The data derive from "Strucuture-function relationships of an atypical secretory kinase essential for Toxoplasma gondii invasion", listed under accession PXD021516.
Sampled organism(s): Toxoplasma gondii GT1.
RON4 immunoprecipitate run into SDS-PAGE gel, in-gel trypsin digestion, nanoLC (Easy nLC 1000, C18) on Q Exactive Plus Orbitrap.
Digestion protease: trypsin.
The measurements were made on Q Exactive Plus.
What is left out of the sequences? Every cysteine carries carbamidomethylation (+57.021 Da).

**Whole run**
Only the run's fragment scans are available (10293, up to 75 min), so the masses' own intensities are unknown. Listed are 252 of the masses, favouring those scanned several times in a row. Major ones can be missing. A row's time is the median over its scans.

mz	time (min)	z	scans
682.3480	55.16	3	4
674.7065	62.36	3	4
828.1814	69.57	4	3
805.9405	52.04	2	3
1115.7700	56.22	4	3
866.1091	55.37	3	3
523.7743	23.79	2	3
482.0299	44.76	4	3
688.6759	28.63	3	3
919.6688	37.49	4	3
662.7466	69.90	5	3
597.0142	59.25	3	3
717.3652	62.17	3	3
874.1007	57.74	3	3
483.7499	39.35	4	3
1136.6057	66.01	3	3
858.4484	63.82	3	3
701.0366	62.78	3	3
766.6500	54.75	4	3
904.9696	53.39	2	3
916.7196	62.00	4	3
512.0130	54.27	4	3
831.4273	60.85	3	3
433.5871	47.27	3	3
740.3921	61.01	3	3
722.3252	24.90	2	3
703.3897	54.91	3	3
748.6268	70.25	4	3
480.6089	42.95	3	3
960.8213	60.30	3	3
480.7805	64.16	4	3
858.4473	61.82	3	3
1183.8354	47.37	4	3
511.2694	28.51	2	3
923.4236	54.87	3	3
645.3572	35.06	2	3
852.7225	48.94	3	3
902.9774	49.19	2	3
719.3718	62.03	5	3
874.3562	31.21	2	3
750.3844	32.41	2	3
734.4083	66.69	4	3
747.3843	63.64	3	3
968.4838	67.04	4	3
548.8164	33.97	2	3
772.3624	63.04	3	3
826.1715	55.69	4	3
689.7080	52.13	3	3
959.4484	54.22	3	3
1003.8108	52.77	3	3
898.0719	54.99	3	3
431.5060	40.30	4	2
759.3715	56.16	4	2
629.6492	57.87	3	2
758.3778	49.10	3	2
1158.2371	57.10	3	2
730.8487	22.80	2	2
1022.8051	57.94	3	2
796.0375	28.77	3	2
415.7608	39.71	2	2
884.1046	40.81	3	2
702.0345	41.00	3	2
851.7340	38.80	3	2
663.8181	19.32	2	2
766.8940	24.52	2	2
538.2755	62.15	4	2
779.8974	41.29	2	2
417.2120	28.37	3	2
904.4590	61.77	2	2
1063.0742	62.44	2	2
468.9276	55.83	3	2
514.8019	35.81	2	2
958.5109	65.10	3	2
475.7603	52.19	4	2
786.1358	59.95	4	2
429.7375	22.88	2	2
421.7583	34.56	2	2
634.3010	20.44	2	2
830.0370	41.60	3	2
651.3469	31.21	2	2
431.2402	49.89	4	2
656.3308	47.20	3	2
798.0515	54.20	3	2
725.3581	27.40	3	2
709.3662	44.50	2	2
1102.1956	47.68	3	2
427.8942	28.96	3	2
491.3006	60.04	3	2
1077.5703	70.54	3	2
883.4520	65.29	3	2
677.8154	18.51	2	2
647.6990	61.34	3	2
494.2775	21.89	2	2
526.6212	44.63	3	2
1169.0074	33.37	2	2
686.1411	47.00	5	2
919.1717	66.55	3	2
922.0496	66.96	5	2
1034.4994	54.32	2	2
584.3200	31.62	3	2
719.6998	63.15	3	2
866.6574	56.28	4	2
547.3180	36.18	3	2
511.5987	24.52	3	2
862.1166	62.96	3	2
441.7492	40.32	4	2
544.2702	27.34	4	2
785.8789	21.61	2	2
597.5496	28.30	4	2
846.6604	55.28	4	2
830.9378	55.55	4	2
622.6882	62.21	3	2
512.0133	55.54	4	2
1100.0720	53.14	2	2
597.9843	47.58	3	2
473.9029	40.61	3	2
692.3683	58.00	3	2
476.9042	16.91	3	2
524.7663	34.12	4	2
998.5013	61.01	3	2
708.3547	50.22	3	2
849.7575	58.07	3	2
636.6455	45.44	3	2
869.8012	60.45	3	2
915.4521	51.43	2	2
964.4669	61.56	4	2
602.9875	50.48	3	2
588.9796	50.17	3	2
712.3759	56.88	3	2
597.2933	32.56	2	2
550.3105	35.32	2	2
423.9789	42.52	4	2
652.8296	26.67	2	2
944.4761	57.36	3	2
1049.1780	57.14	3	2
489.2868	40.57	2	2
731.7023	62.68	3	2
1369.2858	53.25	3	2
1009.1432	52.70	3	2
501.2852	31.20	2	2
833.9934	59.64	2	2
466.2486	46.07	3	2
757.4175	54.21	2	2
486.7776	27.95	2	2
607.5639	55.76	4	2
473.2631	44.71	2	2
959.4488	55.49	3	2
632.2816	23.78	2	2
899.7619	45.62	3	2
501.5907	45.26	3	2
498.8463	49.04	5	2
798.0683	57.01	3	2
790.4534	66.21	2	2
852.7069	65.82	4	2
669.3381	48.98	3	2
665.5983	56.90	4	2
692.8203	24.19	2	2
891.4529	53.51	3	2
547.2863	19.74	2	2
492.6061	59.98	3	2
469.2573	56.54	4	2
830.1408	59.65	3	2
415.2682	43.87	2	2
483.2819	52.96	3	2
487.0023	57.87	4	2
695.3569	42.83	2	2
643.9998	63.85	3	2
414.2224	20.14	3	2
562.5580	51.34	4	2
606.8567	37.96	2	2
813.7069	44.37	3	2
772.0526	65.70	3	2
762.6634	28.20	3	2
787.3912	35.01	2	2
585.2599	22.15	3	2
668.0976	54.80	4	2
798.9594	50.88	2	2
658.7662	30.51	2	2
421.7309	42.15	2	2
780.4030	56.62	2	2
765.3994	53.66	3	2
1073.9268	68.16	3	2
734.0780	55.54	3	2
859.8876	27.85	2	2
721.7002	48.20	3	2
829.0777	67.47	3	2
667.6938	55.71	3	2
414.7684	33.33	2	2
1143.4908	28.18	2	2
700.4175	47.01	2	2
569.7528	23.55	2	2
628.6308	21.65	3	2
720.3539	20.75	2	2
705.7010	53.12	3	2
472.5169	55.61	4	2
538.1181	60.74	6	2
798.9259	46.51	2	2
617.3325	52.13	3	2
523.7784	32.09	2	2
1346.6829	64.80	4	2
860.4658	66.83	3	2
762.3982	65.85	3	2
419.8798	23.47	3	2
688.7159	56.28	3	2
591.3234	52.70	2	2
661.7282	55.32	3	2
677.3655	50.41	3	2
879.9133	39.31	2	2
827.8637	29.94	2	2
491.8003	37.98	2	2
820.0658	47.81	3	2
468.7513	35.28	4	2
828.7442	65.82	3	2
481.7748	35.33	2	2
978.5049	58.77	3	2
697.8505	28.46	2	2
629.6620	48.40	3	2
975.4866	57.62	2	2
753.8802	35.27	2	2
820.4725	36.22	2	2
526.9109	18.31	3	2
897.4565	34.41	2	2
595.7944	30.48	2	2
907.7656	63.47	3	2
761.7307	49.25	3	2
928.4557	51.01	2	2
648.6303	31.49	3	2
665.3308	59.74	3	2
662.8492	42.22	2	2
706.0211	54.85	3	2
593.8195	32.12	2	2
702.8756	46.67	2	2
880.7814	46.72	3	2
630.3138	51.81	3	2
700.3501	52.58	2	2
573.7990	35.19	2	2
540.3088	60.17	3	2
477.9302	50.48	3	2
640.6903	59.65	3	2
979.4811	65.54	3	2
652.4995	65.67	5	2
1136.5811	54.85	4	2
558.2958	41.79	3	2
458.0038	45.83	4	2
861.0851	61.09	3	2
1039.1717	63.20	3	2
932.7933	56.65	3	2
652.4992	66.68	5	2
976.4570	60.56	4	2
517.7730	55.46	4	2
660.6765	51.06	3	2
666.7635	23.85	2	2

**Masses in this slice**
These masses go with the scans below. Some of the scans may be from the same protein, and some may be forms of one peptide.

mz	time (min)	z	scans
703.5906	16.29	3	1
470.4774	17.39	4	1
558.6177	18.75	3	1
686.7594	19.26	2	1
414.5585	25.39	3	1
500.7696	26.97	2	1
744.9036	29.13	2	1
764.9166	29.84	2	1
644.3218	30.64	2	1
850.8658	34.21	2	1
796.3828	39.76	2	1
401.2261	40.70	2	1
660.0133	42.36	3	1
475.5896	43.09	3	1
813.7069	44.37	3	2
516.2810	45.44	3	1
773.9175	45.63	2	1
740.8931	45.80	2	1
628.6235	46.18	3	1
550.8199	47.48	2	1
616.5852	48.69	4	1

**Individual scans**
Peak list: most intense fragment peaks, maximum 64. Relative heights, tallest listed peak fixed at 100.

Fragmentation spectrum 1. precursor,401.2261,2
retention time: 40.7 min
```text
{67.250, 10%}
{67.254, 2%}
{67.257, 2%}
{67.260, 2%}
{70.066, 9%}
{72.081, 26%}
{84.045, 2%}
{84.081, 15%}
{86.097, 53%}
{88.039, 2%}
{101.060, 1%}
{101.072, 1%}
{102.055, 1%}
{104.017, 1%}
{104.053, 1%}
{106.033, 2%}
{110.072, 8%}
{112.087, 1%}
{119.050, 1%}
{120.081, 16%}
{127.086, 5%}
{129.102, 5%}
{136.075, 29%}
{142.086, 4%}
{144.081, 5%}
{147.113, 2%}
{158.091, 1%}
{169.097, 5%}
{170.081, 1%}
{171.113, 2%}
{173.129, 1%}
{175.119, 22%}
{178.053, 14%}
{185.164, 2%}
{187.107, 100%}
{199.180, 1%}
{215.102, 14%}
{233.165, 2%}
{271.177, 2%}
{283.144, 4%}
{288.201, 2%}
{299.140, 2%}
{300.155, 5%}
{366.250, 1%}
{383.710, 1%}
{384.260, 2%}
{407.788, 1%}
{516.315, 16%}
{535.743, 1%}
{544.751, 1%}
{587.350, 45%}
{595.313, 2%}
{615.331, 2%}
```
Peak assignments: y1 (175.12), y2 (288.20), y4 (516.32), y5 (587.35), b2 (215.10), y1-17 (158.09), y2-17 (271.18), y3-17 (384.26), a1 (88.04), a2 (187.11), VA internal (171.11), ADL internal (300.16), immonium V (72.08), immonium L/I (86.10), immonium R-17 (112.09)
Putative peptide: DVADLLR (prob. 90%)
Protein: Guanylate-binding protein, N-terminal domain-containing protein (TGGT1_304990, S7UIA3)

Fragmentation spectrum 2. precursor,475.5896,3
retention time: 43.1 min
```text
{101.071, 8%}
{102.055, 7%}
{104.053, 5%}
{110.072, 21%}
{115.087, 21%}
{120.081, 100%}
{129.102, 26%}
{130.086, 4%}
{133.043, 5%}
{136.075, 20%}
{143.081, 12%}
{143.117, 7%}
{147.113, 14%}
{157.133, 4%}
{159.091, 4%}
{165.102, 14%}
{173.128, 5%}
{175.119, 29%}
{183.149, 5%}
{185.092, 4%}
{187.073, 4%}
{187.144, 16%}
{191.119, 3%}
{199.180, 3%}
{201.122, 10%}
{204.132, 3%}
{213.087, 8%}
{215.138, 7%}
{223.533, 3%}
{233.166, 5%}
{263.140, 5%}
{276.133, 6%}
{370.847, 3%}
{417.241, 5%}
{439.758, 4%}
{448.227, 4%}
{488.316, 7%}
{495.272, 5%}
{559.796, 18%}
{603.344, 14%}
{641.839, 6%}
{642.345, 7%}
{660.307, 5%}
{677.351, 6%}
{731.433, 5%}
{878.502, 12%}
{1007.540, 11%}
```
Peak assignments: y1 (175.12), y4 (488.32), y5 (603.34), y6 (731.43), y7 (878.50), y7^2 (439.76), y8 (1007.54), y10^2 (641.84), y11^2 (677.35), b2 (143.08), y8-18^2 (495.27), y9-17^2 (559.80), a2 (115.09), SL-28 internal (173.13), SL internal (201.12), FQ internal (276.13), immonium Q (101.07), immonium E (102.06), immonium F (120.08), y10^2 M+1 (642.35)
Putative peptide: AAFQEFKDSLLR (prob. 99%)
Protein: Guanylate-binding protein, N-terminal domain-containing protein (TGGT1_304990, S7UIA3)

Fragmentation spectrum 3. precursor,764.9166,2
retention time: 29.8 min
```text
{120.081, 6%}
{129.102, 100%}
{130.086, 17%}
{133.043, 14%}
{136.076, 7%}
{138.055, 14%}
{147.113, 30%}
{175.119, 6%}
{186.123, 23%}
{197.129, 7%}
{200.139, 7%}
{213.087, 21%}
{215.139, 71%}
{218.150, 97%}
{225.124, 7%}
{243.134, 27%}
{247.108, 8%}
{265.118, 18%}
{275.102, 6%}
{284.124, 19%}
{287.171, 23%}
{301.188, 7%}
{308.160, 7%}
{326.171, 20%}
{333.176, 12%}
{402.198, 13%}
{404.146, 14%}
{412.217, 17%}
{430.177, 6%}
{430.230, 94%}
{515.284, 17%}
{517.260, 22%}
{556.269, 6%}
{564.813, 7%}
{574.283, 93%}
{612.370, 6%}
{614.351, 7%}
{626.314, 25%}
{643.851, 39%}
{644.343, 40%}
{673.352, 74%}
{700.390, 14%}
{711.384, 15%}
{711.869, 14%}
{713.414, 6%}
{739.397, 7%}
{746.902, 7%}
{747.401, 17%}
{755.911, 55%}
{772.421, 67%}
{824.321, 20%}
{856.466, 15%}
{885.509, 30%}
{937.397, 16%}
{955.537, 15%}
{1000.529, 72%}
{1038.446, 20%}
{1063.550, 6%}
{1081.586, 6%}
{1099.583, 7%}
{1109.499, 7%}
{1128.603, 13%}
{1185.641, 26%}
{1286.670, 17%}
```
Peak assignments: y1 (147.11), y2 (218.15), y3 (333.18), y4 (430.23), y5 (517.26), y6 (574.28), y7 (673.35), y8 (772.42), y9 (885.51), y10 (1000.53), y11^2 (564.81), y12 (1185.64), y13 (1286.67), y13^2 (643.85), y14^2 (700.39), b2 (243.13), b8 (856.47), b9 (955.54), b11 (1099.58), y1-18 (129.10), y1-17 (130.09), y2-18 (200.14), y4-18 (412.22), y6-18 (556.27), b2-18 (225.12), b3-18 (326.17), b6-18 (626.31), b7-18 (739.40), b11-18 (1081.59), a2 (215.14), precursor-18^2 (755.91), GK internal (186.12), PD internal (213.09), PDA internal (284.12), TGK internal (287.17), TGKD internal (402.20)
Putative peptide: ELTGKDIVVGSPDAK (prob. 99%)
Protein: Pyrophosphate--fructose 6-phosphate 1-phosphotransferase (TGGT1_226960, A0A125YKV5)

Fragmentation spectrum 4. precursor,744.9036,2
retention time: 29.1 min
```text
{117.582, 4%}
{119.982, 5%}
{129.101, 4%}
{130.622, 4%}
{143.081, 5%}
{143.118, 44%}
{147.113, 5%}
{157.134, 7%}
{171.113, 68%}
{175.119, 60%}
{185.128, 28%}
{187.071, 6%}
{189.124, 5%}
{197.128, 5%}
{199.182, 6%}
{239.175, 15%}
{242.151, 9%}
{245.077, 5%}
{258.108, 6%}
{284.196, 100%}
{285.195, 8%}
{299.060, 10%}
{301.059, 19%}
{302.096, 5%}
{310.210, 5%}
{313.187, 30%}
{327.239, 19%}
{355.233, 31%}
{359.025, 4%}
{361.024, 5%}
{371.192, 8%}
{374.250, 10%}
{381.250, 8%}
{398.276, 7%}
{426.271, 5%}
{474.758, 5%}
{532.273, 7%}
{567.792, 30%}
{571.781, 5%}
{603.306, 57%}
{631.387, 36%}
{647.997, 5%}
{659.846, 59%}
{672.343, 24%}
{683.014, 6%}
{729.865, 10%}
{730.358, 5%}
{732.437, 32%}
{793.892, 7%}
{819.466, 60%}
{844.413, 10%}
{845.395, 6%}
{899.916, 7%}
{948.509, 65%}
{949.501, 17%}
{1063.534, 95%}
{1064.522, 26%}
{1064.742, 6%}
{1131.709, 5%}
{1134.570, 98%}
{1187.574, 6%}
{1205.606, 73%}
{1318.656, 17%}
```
Peak assignments: y1 (175.12), y10 (1063.53), y10^2 (532.27), y11 (1134.57), y11^2 (567.79), y13^2 (659.85), b2 (171.11), b3 (242.15), b4 (355.23), b5 (426.27), a2 (143.12), a4 (327.24), a5 (398.28), EAG internal (258.11), VAI internal (284.20), EAGL internal (371.19)
Putative peptide: AVAIAASGREAGLM[+15.9949]R (prob. 90%)
Protein: ARID/BRIGHT DNA binding domain-containing protein (TGGT1_246170, S7V0S1)

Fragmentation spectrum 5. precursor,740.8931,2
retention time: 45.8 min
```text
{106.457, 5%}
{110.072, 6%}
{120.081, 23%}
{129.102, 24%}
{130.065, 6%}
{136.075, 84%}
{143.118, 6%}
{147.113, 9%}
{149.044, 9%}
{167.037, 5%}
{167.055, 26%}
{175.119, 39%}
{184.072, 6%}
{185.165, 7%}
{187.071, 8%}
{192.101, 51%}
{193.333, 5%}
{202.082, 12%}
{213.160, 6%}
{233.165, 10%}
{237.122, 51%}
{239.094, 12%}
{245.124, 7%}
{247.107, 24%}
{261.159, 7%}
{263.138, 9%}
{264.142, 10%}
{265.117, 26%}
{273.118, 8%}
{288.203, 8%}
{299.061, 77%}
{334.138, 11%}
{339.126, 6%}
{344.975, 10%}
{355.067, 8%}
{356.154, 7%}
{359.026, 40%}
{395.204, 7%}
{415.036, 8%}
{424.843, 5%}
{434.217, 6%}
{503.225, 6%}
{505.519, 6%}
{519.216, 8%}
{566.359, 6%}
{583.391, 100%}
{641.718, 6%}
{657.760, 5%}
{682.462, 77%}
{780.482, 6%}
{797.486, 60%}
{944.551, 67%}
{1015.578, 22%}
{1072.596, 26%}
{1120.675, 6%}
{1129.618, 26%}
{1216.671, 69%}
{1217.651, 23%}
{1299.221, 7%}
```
Peak assignments: y1 (175.12), y2 (288.20), y5 (583.39), y6 (682.46), y7 (797.49), y8 (944.55), y9 (1015.58), y10 (1072.60), y11 (1129.62), y12 (1216.67), b2 (265.12), y5-17 (566.36), b2-18 (247.11), b3-18 (334.14), b6-18 (519.22), a2 (237.12), SGG-18 internal (184.07), VI-28 internal (185.17), SGG internal (202.08), VI internal (213.16), SGGA internal (273.12), immonium F (120.08), immonium Y (136.08)
Putative peptide: YTSGGAFDVPVVIR (prob. 99%)
Protein: Pyruvate dehydrogenase complex subunit PD-HE1Beta (TGGT1_272290, S7V366)

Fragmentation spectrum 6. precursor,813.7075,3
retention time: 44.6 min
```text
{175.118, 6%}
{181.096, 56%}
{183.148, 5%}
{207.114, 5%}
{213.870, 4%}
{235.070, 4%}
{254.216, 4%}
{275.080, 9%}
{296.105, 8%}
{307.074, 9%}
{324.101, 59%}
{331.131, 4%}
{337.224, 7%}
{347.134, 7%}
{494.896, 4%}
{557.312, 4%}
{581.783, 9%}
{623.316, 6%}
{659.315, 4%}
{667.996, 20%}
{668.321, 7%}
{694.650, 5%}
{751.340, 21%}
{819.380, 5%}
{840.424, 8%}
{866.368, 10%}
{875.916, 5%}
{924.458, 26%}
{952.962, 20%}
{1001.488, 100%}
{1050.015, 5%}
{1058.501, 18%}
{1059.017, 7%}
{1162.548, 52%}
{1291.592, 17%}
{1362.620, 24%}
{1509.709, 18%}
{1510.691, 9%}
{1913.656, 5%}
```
Peak assignments: y1 (175.12), y5 (751.34), y6 (866.37), y9 (1162.55), y9^2 (581.78), y10 (1291.59), y11 (1362.62), y12 (1509.71), y13^2 (819.38), y14^2 (875.92), y15^2 (924.46), y16^2 (952.96), y17^2 (1001.49), y17^3 (668.00), y18^2 (1058.50), b2 (324.10), a2 (296.11), CN internal (275.08)
Putative peptide: YCNPGPLQFAEPAKDYYYSR (prob. 99%)
Protein: Pyrophosphate--fructose 6-phosphate 1-phosphotransferase (TGGT1_226960, A0A125YKV5)

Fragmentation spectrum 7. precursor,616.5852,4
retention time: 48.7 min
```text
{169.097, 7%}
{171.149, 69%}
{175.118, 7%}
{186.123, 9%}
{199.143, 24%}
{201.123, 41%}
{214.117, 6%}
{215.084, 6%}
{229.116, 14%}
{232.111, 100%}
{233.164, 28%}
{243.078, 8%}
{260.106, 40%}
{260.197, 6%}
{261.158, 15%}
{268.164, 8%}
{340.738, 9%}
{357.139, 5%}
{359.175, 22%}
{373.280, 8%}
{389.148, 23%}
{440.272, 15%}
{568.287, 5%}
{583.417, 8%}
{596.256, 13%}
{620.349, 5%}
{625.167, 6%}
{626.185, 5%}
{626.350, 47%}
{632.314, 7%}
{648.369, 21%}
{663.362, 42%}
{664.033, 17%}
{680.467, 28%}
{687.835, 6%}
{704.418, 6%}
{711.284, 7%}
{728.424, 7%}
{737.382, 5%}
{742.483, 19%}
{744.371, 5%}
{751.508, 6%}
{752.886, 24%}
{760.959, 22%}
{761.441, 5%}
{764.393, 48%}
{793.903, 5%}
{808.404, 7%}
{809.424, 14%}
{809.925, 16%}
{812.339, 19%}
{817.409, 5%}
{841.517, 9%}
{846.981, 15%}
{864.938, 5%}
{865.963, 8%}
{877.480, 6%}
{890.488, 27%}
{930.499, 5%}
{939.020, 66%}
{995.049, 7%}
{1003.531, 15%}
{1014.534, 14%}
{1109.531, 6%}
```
Peak assignments: y2 (260.20), y3 (373.28), y7 (742.48), y8^2 (440.27), y13^2 (704.42), y14^2 (760.96), y16^2 (846.98), y17^2 (890.49), y18^2 (939.02), y18^3 (626.35), y19^2 (1003.53), b2 (199.14), b3 (359.18), y18-17^2 (930.50), a2 (171.15), PSGD internal (357.14), CVE internal (389.15)
Putative peptide: VVCVEPSGDLGRFPAHGALQLLK (prob. 99%)
Protein: Pyrophosphate--fructose 6-phosphate 1-phosphotransferase (TGGT1_226960, A0A125YKV5)

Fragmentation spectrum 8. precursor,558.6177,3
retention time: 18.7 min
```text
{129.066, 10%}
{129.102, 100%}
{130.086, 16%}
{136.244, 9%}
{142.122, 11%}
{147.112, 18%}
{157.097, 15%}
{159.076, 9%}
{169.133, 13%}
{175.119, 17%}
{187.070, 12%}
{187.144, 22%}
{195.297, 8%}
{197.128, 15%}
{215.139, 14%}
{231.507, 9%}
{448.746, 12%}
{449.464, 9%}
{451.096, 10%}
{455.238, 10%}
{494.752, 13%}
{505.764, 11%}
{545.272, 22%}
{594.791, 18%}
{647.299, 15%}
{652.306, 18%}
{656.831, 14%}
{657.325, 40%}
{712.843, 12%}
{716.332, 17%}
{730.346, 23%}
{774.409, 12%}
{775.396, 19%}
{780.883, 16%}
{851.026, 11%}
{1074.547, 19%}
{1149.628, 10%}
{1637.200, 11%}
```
Peak assignments: y1 (147.11), y5 (647.30), y6 (775.40), y9 (1074.55), y12^2 (730.35), y13^2 (780.88), b2 (215.14), b6 (657.33), y1-18 (129.10), y1-17 (130.09), y11-18^2 (656.83), b2-18 (197.13), b9-17^2 (505.76), a2 (187.14)
Putative peptide: LTEQQGEIKEEQNK (prob. 99%)
Protein: CDK5 regulatory subunit-associated protein 3 (TGGT1_310630, S7W1C8)

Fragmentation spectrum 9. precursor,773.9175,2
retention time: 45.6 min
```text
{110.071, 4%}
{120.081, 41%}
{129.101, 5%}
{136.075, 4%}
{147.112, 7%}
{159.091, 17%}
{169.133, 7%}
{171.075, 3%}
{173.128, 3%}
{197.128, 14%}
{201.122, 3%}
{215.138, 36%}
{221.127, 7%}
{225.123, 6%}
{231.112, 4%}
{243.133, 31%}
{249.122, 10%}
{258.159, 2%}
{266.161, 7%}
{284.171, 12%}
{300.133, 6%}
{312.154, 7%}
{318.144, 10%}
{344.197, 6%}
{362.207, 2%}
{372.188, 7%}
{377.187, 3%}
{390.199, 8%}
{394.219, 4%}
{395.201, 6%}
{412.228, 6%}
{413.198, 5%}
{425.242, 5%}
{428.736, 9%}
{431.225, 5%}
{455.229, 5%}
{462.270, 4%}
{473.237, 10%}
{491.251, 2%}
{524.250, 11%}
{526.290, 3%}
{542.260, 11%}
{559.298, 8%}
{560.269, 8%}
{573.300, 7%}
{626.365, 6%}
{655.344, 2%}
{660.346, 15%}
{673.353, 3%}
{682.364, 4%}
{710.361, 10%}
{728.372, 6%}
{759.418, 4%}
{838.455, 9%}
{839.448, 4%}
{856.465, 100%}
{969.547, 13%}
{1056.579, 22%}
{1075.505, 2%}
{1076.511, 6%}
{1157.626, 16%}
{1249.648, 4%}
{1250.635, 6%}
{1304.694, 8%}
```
Peak assignments: y1 (147.11), y2 (284.17), y3 (412.23), y4 (559.30), y5 (660.35), y6 (759.42), y7 (856.47), y7^2 (428.74), y8 (969.55), y9 (1056.58), y10 (1157.63), y11 (1304.69), b2 (243.13), b3 (390.20), b4 (491.25), y1-18 (129.10), y2-18 (266.16), y3-18 (394.22), y3-17 (395.20), y7-18 (838.46), b2-18 (225.12), b3-18 (372.19), b4-18 (473.24), b5-18 (560.27), b6-18 (673.35), a2 (215.14), a3 (362.21), PV-28 internal (169.13), SL-28 internal (173.13), PV internal (197.13), SL internal (201.12), FT-28 internal (221.13), FT-18 internal (231.11), FT internal (249.12), PVTFQ internal (573.30), PVTFQH internal (710.36), immonium H (110.07), immonium F (120.08)
Putative peptide: ELFTSLPVTFQHK (prob. 99%)
Protein: Pyrophosphate--fructose 6-phosphate 1-phosphotransferase (TGGT1_226960, A0A125YKV5)

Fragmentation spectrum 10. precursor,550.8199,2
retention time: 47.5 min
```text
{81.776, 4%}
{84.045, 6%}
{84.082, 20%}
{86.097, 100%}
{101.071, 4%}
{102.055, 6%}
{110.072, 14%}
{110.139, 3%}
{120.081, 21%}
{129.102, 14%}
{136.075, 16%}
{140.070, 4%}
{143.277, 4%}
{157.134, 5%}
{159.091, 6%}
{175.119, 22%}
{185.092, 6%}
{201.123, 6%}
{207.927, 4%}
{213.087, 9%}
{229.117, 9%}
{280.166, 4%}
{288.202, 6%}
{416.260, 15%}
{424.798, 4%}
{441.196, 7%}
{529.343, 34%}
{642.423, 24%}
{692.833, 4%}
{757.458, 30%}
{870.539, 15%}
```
Peak assignments: y1 (175.12), y2 (288.20), y3 (416.26), y4 (529.34), y5 (642.42), y6 (757.46), y7 (870.54), b2-18 (213.09), b4-18 (441.20), a1 (102.06), LD-28 internal (201.12), LD internal (229.12), immonium E-18 (84.05), immonium L/I (86.10), immonium Q (101.07)
Putative peptide: ETLDLLQLR (prob. 99%)
Protein: CDK5 regulatory subunit-associated protein 3 (TGGT1_310630, S7W1C8)

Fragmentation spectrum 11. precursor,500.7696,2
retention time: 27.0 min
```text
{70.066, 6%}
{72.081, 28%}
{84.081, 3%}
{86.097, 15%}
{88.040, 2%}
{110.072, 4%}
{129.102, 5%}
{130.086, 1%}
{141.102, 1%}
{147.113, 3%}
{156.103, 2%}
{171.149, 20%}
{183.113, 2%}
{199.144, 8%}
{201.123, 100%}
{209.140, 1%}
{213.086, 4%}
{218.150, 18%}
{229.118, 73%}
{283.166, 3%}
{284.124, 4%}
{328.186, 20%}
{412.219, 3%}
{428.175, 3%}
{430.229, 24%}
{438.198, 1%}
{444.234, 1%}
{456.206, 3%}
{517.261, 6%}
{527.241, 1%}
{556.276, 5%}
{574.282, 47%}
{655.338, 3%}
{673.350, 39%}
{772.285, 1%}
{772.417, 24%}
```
Against scan 3, the neutral mass is about 528.29 Da lighter. Shared peaks include scan 3's y1, y2, y4, y5, y6, y7 and y8.
Peak assignments: y1 (147.11), y2 (218.15), y4 (430.23), y5 (517.26), y6 (574.28), y7 (673.35), y8 (772.42), b2 (229.12), b3 (328.19), y1-18 (129.10), y1-17 (130.09), y4-18 (412.22), y6-18 (556.28), y7-18 (655.34), a1 (88.04), a2 (201.12), VV-28 internal (171.15), VV internal (199.14), PD internal (213.09), PDA internal (284.12), immonium P (70.07), immonium V (72.08), immonium K-17 (84.08), immonium L/I (86.10)
Putative peptide: DIVVGSPDAK (prob. 99%)
Protein: Pyrophosphate--fructose 6-phosphate 1-phosphotransferase (TGGT1_226960, A0A125YKV5)

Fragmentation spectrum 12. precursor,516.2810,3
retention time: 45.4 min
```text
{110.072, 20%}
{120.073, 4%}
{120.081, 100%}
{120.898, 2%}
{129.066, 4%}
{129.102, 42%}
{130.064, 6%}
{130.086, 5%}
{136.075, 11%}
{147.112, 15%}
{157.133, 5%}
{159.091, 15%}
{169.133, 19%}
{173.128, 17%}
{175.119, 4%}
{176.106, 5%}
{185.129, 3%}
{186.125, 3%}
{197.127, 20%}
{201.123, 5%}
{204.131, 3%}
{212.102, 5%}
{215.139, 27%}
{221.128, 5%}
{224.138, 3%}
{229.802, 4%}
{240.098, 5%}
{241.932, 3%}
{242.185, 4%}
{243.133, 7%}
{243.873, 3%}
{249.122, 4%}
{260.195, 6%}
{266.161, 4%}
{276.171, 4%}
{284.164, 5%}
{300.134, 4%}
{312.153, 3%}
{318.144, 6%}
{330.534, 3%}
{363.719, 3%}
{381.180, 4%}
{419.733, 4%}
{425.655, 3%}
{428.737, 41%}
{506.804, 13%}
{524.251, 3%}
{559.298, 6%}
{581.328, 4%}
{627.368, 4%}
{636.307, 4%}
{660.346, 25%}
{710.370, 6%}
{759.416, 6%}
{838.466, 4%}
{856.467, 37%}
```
Same neutral mass as scan 9, in a different charge state and at about the same time. The peaks in common include scan 9's b2, y1, y4, y5, y6, y7 and y7^2.
Peak assignments: y1 (147.11), y4 (559.30), y5 (660.35), y6 (759.42), y7 (856.47), y7^2 (428.74), b2 (243.13), y1-18 (129.10), y1-17 (130.09), y2-18 (266.16), y7-18^2 (419.73), a2 (215.14), PV-28 internal (169.13), SL-28 internal (173.13), PV internal (197.13), SL internal (201.12), FT-28 internal (221.13), FT internal (249.12), immonium H (110.07), immonium F (120.08)
Putative peptide: ELFTSLPVTFQHK (prob. 99%)
Protein: Pyrophosphate--fructose 6-phosphate 1-phosphotransferase (TGGT1_226960, A0A125YKV5)

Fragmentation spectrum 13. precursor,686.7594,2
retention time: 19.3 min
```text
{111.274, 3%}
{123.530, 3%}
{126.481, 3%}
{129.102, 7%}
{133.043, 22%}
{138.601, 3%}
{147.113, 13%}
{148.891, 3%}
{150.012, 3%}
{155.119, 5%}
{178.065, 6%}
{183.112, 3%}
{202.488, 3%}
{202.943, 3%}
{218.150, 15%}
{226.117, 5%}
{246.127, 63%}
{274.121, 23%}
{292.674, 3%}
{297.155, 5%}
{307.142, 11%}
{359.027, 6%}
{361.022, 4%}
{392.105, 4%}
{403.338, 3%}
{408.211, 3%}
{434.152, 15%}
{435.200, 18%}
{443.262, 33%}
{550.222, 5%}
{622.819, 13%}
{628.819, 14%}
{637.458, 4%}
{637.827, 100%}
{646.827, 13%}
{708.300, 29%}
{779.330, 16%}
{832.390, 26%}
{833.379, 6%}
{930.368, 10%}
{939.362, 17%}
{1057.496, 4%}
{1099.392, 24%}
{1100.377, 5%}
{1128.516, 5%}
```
Peak assignments: y1 (147.11), y2 (307.14), y4 (435.20), y5 (550.22), y7 (708.30), y8 (779.33), y9 (939.36), y10 (1099.39), b2 (274.12), b3 (434.15), y1-18 (129.10), a1 (133.04), a2 (246.13), CCA internal (392.11)
Putative peptide: CLCCAGTDGACK (prob. 99%)
Protein: Acetyltransferase, GNAT family protein (TGGT1_243600, S7UFV0)

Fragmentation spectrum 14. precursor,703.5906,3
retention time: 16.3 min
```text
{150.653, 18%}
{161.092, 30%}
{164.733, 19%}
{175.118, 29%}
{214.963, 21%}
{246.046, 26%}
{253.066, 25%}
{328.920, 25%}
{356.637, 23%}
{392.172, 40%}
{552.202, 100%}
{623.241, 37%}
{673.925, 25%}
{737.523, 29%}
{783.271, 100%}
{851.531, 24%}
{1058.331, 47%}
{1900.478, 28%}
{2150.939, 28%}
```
Peak assignments: y1 (175.12), y3 (392.17), y4 (552.20), y5 (623.24), y6 (783.27), y8 (1058.33), a2 (161.09)
Putative peptide: TSADKTSACECDCACCGR (prob. 90%)
Protein: Acetyltransferase, GNAT family protein (TGGT1_243600, S7UFV0)

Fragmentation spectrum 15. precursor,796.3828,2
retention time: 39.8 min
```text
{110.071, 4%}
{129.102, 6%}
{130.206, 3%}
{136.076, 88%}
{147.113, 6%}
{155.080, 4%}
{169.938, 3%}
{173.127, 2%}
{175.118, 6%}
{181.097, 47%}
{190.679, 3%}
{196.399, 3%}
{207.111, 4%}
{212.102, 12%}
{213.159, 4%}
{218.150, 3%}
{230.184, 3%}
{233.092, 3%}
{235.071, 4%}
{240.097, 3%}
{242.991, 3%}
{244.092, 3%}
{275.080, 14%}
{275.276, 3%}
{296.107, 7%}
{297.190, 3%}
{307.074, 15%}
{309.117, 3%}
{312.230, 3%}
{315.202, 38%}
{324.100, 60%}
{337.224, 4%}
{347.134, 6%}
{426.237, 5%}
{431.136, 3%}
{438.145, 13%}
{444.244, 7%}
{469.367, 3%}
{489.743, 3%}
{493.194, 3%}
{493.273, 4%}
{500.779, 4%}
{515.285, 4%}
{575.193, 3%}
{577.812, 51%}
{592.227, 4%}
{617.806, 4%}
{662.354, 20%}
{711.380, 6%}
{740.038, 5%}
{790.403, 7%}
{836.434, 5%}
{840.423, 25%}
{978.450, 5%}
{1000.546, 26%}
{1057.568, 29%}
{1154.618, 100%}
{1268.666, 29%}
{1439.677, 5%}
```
Against scan 6, this peptide measures about 847.35 Da lighter. Shared peaks include that scan's b2. Shifted by that mass, divided by the ion's charge: that scan's y9 to 315.20 (y3 here), y10 to 444.24 (y4 here), y12 to 662.35 (y6 here), y15^2 to 500.78 (y9^2 here), y17^2 to 577.81 (y11^2 here).
Peak assignments: y1 (147.11), y2 (218.15), y3 (315.20), y4 (444.24), y5 (515.29), y6 (662.35), y7 (790.40), y9 (1000.55), y9^2 (500.78), y10 (1057.57), y11 (1154.62), y11^2 (577.81), y12 (1268.67), b2 (324.10), b3 (438.15), b5 (592.23), y1-18 (129.10), y3-18 (297.19), y4-18 (426.24), b5-17 (575.19), a2 (296.11), PG internal (155.08), NP internal (212.10), CN internal (275.08), PGPLQ internal (493.27), immonium Y (136.08)
Putative peptide: YCNPGPLQFAEPAK (prob. 99%)
Protein: Pyrophosphate--fructose 6-phosphate 1-phosphotransferase (TGGT1_226960, A0A125YKV5)

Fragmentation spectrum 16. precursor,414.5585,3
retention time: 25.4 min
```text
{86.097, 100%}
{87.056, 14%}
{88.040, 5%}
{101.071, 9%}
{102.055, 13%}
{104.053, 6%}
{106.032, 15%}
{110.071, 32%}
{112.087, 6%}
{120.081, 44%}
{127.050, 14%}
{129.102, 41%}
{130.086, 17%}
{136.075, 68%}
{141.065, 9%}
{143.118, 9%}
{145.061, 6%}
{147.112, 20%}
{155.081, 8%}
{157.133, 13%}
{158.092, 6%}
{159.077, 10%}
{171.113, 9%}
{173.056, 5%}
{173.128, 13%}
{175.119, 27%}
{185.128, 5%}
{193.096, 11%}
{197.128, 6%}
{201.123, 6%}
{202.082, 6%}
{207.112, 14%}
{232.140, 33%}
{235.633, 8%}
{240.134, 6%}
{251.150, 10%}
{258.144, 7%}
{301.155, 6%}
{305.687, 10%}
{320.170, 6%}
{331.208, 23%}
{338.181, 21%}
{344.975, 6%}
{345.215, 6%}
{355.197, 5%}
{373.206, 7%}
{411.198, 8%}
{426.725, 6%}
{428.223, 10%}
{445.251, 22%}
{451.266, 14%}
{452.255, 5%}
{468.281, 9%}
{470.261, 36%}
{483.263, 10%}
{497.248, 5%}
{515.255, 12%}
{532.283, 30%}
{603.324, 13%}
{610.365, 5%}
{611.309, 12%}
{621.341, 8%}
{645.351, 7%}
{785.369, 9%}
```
Peak assignments: y1 (175.12), y2 (232.14), y3 (331.21), y4 (445.25), y5 (532.28), y6 (603.32), b2 (201.12), b3 (338.18), b4 (451.27), y1-17 (158.09), y4-17 (428.22), y5-17 (515.26), b3-18 (320.17), b10-17^2 (497.25), a2 (173.13), AS-18 internal (141.07), AS internal (159.08), SN internal (202.08), LH internal (251.15), LSTA internal (373.21), immonium L/I (86.10), immonium N (87.06), immonium H (110.07), immonium R-17 (112.09)
Putative peptide: SLHLSTASNVGR (prob. 99%)
Protein: Signal peptidase complex subunit 2 (TGGT1_229030, S7V231)

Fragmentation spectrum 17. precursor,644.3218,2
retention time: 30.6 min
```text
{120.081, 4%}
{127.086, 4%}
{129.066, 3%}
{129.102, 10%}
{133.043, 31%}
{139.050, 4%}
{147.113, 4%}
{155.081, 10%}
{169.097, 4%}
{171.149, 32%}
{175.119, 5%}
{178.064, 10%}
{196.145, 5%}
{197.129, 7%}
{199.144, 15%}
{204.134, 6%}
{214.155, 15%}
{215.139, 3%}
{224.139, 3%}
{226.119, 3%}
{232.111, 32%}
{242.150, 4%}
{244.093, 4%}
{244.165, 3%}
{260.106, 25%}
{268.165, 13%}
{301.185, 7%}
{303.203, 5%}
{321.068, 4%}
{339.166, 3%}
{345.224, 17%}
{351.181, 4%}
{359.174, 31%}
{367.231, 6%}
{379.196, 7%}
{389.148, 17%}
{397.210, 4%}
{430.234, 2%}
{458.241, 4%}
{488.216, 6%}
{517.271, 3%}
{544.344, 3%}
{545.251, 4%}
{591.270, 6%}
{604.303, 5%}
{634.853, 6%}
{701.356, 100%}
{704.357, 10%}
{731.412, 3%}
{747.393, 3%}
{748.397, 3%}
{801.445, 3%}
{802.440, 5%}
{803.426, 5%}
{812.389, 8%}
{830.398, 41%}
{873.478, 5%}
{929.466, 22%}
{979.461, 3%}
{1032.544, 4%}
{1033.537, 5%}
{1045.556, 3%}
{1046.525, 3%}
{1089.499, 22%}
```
Against scan 7, this peptide measures about 1175.68 Da lighter. Recurring here: scan 7's b2 and b3. Shifted by that mass, divided by the ion's charge: that scan's y18^2 to 351.18 (y7^2 here).
Peak assignments: y1 (175.12), y3 (345.22), y5 (517.27), y6 (604.30), y7 (701.36), y7^2 (351.18), y8 (830.40), y9 (929.47), y10 (1089.50), y10^2 (545.25), b2 (199.14), b3 (359.17), b4 (458.24), y8-18 (812.39), a2 (171.15), VC-28 internal (232.11), VC internal (260.11), CVE internal (389.15), VCVE internal (488.22), immonium C(cam) (133.04)
Putative peptide: VVCVEPSGDLGR (prob. 99%)
Protein: Pyrophosphate--fructose 6-phosphate 1-phosphotransferase (TGGT1_226960, A0A125YKV5)

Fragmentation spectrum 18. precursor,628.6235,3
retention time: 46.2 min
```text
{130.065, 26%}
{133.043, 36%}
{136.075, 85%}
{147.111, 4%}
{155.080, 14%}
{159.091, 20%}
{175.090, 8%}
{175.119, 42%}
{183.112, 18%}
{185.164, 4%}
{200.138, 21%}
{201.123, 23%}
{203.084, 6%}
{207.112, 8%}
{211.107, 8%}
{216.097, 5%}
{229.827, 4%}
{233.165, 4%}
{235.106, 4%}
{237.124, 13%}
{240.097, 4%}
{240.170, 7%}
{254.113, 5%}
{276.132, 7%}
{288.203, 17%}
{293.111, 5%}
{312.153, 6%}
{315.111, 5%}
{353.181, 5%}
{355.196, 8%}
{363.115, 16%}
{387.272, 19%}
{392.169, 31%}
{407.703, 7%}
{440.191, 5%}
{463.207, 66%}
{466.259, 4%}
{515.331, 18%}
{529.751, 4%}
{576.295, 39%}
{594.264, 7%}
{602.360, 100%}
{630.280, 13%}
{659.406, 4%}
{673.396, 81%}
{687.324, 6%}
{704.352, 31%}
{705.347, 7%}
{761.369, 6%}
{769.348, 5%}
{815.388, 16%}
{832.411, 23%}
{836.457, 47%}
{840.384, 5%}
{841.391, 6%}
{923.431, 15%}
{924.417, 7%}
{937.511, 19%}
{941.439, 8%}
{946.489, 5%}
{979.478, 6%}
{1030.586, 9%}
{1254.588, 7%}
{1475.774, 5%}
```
Peak assignments: y1 (175.12), y3 (392.17), y4 (463.21), y5 (576.30), y6 (704.35), y7 (832.41), y8 (979.48), y11 (1254.59), y14^2 (761.37), y15^2 (841.39), b2 (203.08), b3 (363.12), b6 (630.28), y6-17 (687.32), y7-17 (815.39), a2 (175.09), CPG internal (315.11), PGIS internal (355.20), immonium C(cam) (133.04)
Putative peptide: AMCPGISSTFQQLAGCR (prob. 99%)
Protein: Pyrophosphate--fructose 6-phosphate 1-phosphotransferase (TGGT1_226960, A0A125YKV5)

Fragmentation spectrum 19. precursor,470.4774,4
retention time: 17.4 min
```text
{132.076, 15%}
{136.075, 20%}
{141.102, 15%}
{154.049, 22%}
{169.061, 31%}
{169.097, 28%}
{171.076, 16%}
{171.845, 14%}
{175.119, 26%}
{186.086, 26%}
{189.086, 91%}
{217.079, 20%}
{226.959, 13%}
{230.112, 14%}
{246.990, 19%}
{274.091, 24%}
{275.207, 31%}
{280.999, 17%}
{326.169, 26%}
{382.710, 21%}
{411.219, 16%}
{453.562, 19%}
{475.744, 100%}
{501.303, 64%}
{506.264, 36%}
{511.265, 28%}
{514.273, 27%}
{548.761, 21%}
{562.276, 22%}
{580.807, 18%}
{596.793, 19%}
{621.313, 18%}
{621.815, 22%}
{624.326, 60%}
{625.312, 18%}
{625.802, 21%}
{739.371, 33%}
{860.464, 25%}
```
Peak assignments: y2 (275.21), y8 (860.46), y11^2 (580.81), y12^2 (624.33), y14^2 (739.37), b2 (217.08), a2 (189.09)
Putative peptide: SEGQTESGDKPSLAGCKK (prob. 90%)
Protein: Acetyltransferase, GNAT family protein (TGGT1_243600, S7UFV0)

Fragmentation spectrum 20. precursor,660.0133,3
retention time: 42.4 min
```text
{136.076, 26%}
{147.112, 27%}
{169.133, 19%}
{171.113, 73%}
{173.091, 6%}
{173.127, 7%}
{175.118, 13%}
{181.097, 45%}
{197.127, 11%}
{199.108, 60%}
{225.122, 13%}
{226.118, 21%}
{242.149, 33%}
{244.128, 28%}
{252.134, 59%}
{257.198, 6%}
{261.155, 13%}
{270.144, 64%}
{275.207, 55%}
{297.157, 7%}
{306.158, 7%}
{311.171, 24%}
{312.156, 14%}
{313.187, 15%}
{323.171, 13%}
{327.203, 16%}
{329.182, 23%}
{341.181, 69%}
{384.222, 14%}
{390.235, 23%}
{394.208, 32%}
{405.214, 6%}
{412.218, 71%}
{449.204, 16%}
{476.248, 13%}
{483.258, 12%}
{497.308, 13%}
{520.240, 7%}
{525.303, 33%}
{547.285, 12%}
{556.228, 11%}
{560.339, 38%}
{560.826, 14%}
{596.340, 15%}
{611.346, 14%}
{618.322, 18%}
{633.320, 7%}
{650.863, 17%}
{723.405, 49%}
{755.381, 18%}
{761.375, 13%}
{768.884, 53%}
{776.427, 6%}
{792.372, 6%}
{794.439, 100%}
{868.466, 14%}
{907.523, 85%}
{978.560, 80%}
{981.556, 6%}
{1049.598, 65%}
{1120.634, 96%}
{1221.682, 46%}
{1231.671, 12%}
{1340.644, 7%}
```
Peak assignments: y1 (147.11), y2 (261.16), y4 (476.25), y5 (547.29), y6 (618.32), y7 (755.38), y8 (868.47), y9 (981.56), y12 (1340.64), y14^2 (768.88), b2 (242.15), b3 (329.18), y2-17 (244.13), b2-17 (225.12), b3-18 (311.17), b3-17 (312.16)
Putative peptide: IQSLPVDEDILHAASQNK (prob. 99%)
Protein: Guanylate-binding protein, N-terminal domain-containing protein (TGGT1_304990, S7UIA3)

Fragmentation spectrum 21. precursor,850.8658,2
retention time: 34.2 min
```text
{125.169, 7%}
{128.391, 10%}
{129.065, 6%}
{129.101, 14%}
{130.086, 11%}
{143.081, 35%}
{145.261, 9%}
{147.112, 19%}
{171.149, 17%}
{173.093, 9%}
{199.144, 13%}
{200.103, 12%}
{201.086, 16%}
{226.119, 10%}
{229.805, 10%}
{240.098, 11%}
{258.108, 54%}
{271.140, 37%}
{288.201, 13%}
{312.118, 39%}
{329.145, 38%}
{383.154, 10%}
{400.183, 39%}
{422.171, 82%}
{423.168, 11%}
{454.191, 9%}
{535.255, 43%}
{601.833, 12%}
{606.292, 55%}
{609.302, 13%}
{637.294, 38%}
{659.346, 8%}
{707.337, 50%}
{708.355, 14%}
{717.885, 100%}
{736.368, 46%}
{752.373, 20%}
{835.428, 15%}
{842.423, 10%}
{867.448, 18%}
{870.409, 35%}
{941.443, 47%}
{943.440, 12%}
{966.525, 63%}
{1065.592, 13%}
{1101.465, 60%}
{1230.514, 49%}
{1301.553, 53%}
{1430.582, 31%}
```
Peak assignments: y1 (147.11), y3 (422.17), y4 (535.26), y5 (606.29), y6 (707.34), y7 (870.41), y8 (941.44), y9 (1101.47), y10 (1230.51), y11 (1301.55), y12 (1430.58), b2 (143.08), b3 (271.14), b4 (400.18), y1-18 (129.10), y1-17 (130.09), b4-17 (383.15), b5-17 (454.19), TA internal (173.09), AQ internal (200.10), EA internal (201.09), QE-18 internal (240.10), QE internal (258.11), AQE internal (329.15)
Putative peptide: AAQEAECAYTALCDK (prob. 99%)
Protein: CDK5 regulatory subunit-associated protein 3 (TGGT1_310630, S7W1C8)
Further peaks fit a co-eluting peptide: VVADDHVVSTFGTGAVK (2+), giving b2 (199.14), b6 (637.29), b7 (736.37), b8 (835.43), y10 (966.53), y11 (1065.59)

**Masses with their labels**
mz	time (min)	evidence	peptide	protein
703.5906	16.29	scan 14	TSADKTSACECDCACCGR	Acetyltransferase, GNAT family protein (S7UFV0)
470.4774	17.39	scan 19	SEGQTESGDKPSLAGCKK	Acetyltransferase, GNAT family protein (S7UFV0)
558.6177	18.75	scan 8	LTEQQGEIKEEQNK	CDK5 regulatory subunit-associated protein 3 (S7W1C8)
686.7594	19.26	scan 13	CLCCAGTDGACK	Acetyltransferase, GNAT family protein (S7UFV0)
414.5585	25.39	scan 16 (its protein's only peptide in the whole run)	SLHLSTASNVGR	Signal peptidase complex subunit 2 (S7V231) (rests on one peptide)
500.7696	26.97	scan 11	DIVVGSPDAK	Pyrophosphate--fructose 6-phosphate 1-phosphotransferase (A0A125YKV5)
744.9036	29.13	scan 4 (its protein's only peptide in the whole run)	AVAIAASGREAGLM[+15.9949]R	ARID/BRIGHT DNA binding domain-containing protein (S7V0S1) (rests on one peptide)
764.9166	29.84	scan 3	ELTGKDIVVGSPDAK	Pyrophosphate--fructose 6-phosphate 1-phosphotransferase (A0A125YKV5)
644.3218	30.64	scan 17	VVCVEPSGDLGR	Pyrophosphate--fructose 6-phosphate 1-phosphotransferase (A0A125YKV5)
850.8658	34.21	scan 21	AAQEAECAYTALCDK	CDK5 regulatory subunit-associated protein 3 (S7W1C8)
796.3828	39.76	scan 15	YCNPGPLQFAEPAK	Pyrophosphate--fructose 6-phosphate 1-phosphotransferase (A0A125YKV5)
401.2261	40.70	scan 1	DVADLLR	Guanylate-binding protein, N-terminal domain-containing protein (S7UIA3)
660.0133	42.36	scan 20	IQSLPVDEDILHAASQNK	Guanylate-binding protein, N-terminal domain-containing protein (S7UIA3)
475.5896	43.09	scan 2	AAFQEFKDSLLR	Guanylate-binding protein, N-terminal domain-containing protein (S7UIA3)
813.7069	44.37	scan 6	YCNPGPLQFAEPAKDYYYSR	Pyrophosphate--fructose 6-phosphate 1-phosphotransferase (A0A125YKV5)
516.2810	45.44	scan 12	ELFTSLPVTFQHK	Pyrophosphate--fructose 6-phosphate 1-phosphotransferase (A0A125YKV5)
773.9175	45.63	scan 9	ELFTSLPVTFQHK	Pyrophosphate--fructose 6-phosphate 1-phosphotransferase (A0A125YKV5)
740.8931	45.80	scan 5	YTSGGAFDVPVVIR	Pyruvate dehydrogenase complex subunit PD-HE1Beta (S7V366)
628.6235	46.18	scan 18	AMCPGISSTFQQLAGCR	Pyrophosphate--fructose 6-phosphate 1-phosphotransferase (A0A125YKV5)
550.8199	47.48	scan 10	ETLDLLQLR	CDK5 regulatory subunit-associated protein 3 (S7W1C8)
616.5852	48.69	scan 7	VVCVEPSGDLGRFPAHGALQLLK	Pyrophosphate--fructose 6-phosphate 1-phosphotransferase (A0A125YKV5)

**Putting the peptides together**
- Scans 1, 2 and 20: 3 peptides of Guanylate-binding protein, N-terminal domain-containing protein (TGGT1_304990, S7UIA3). These scans cover residues 529-540, 629-635 and 953-970 of its 1281 residues.
- Scans 3, 6, 7, 9, 11, 12, 15, 17 and 18: 8 peptides of Pyrophosphate--fructose 6-phosphate 1-phosphotransferase (TGGT1_226960, A0A125YKV5). These scans cover residues 798-852, 997-1009 and 1183-1202 of its 1225 residues.
- Scans 8, 10 and 21: 3 peptides of CDK5 regulatory subunit-associated protein 3 (TGGT1_310630, S7W1C8). These scans cover residues 160-174, 421-429 and 463-476 of its 515 residues.
- Scans 13, 14 and 19: 3 peptides of Acetyltransferase, GNAT family protein (TGGT1_243600, S7UFV0). These scans cover residues 156-185 and 248-265 of its 516 residues.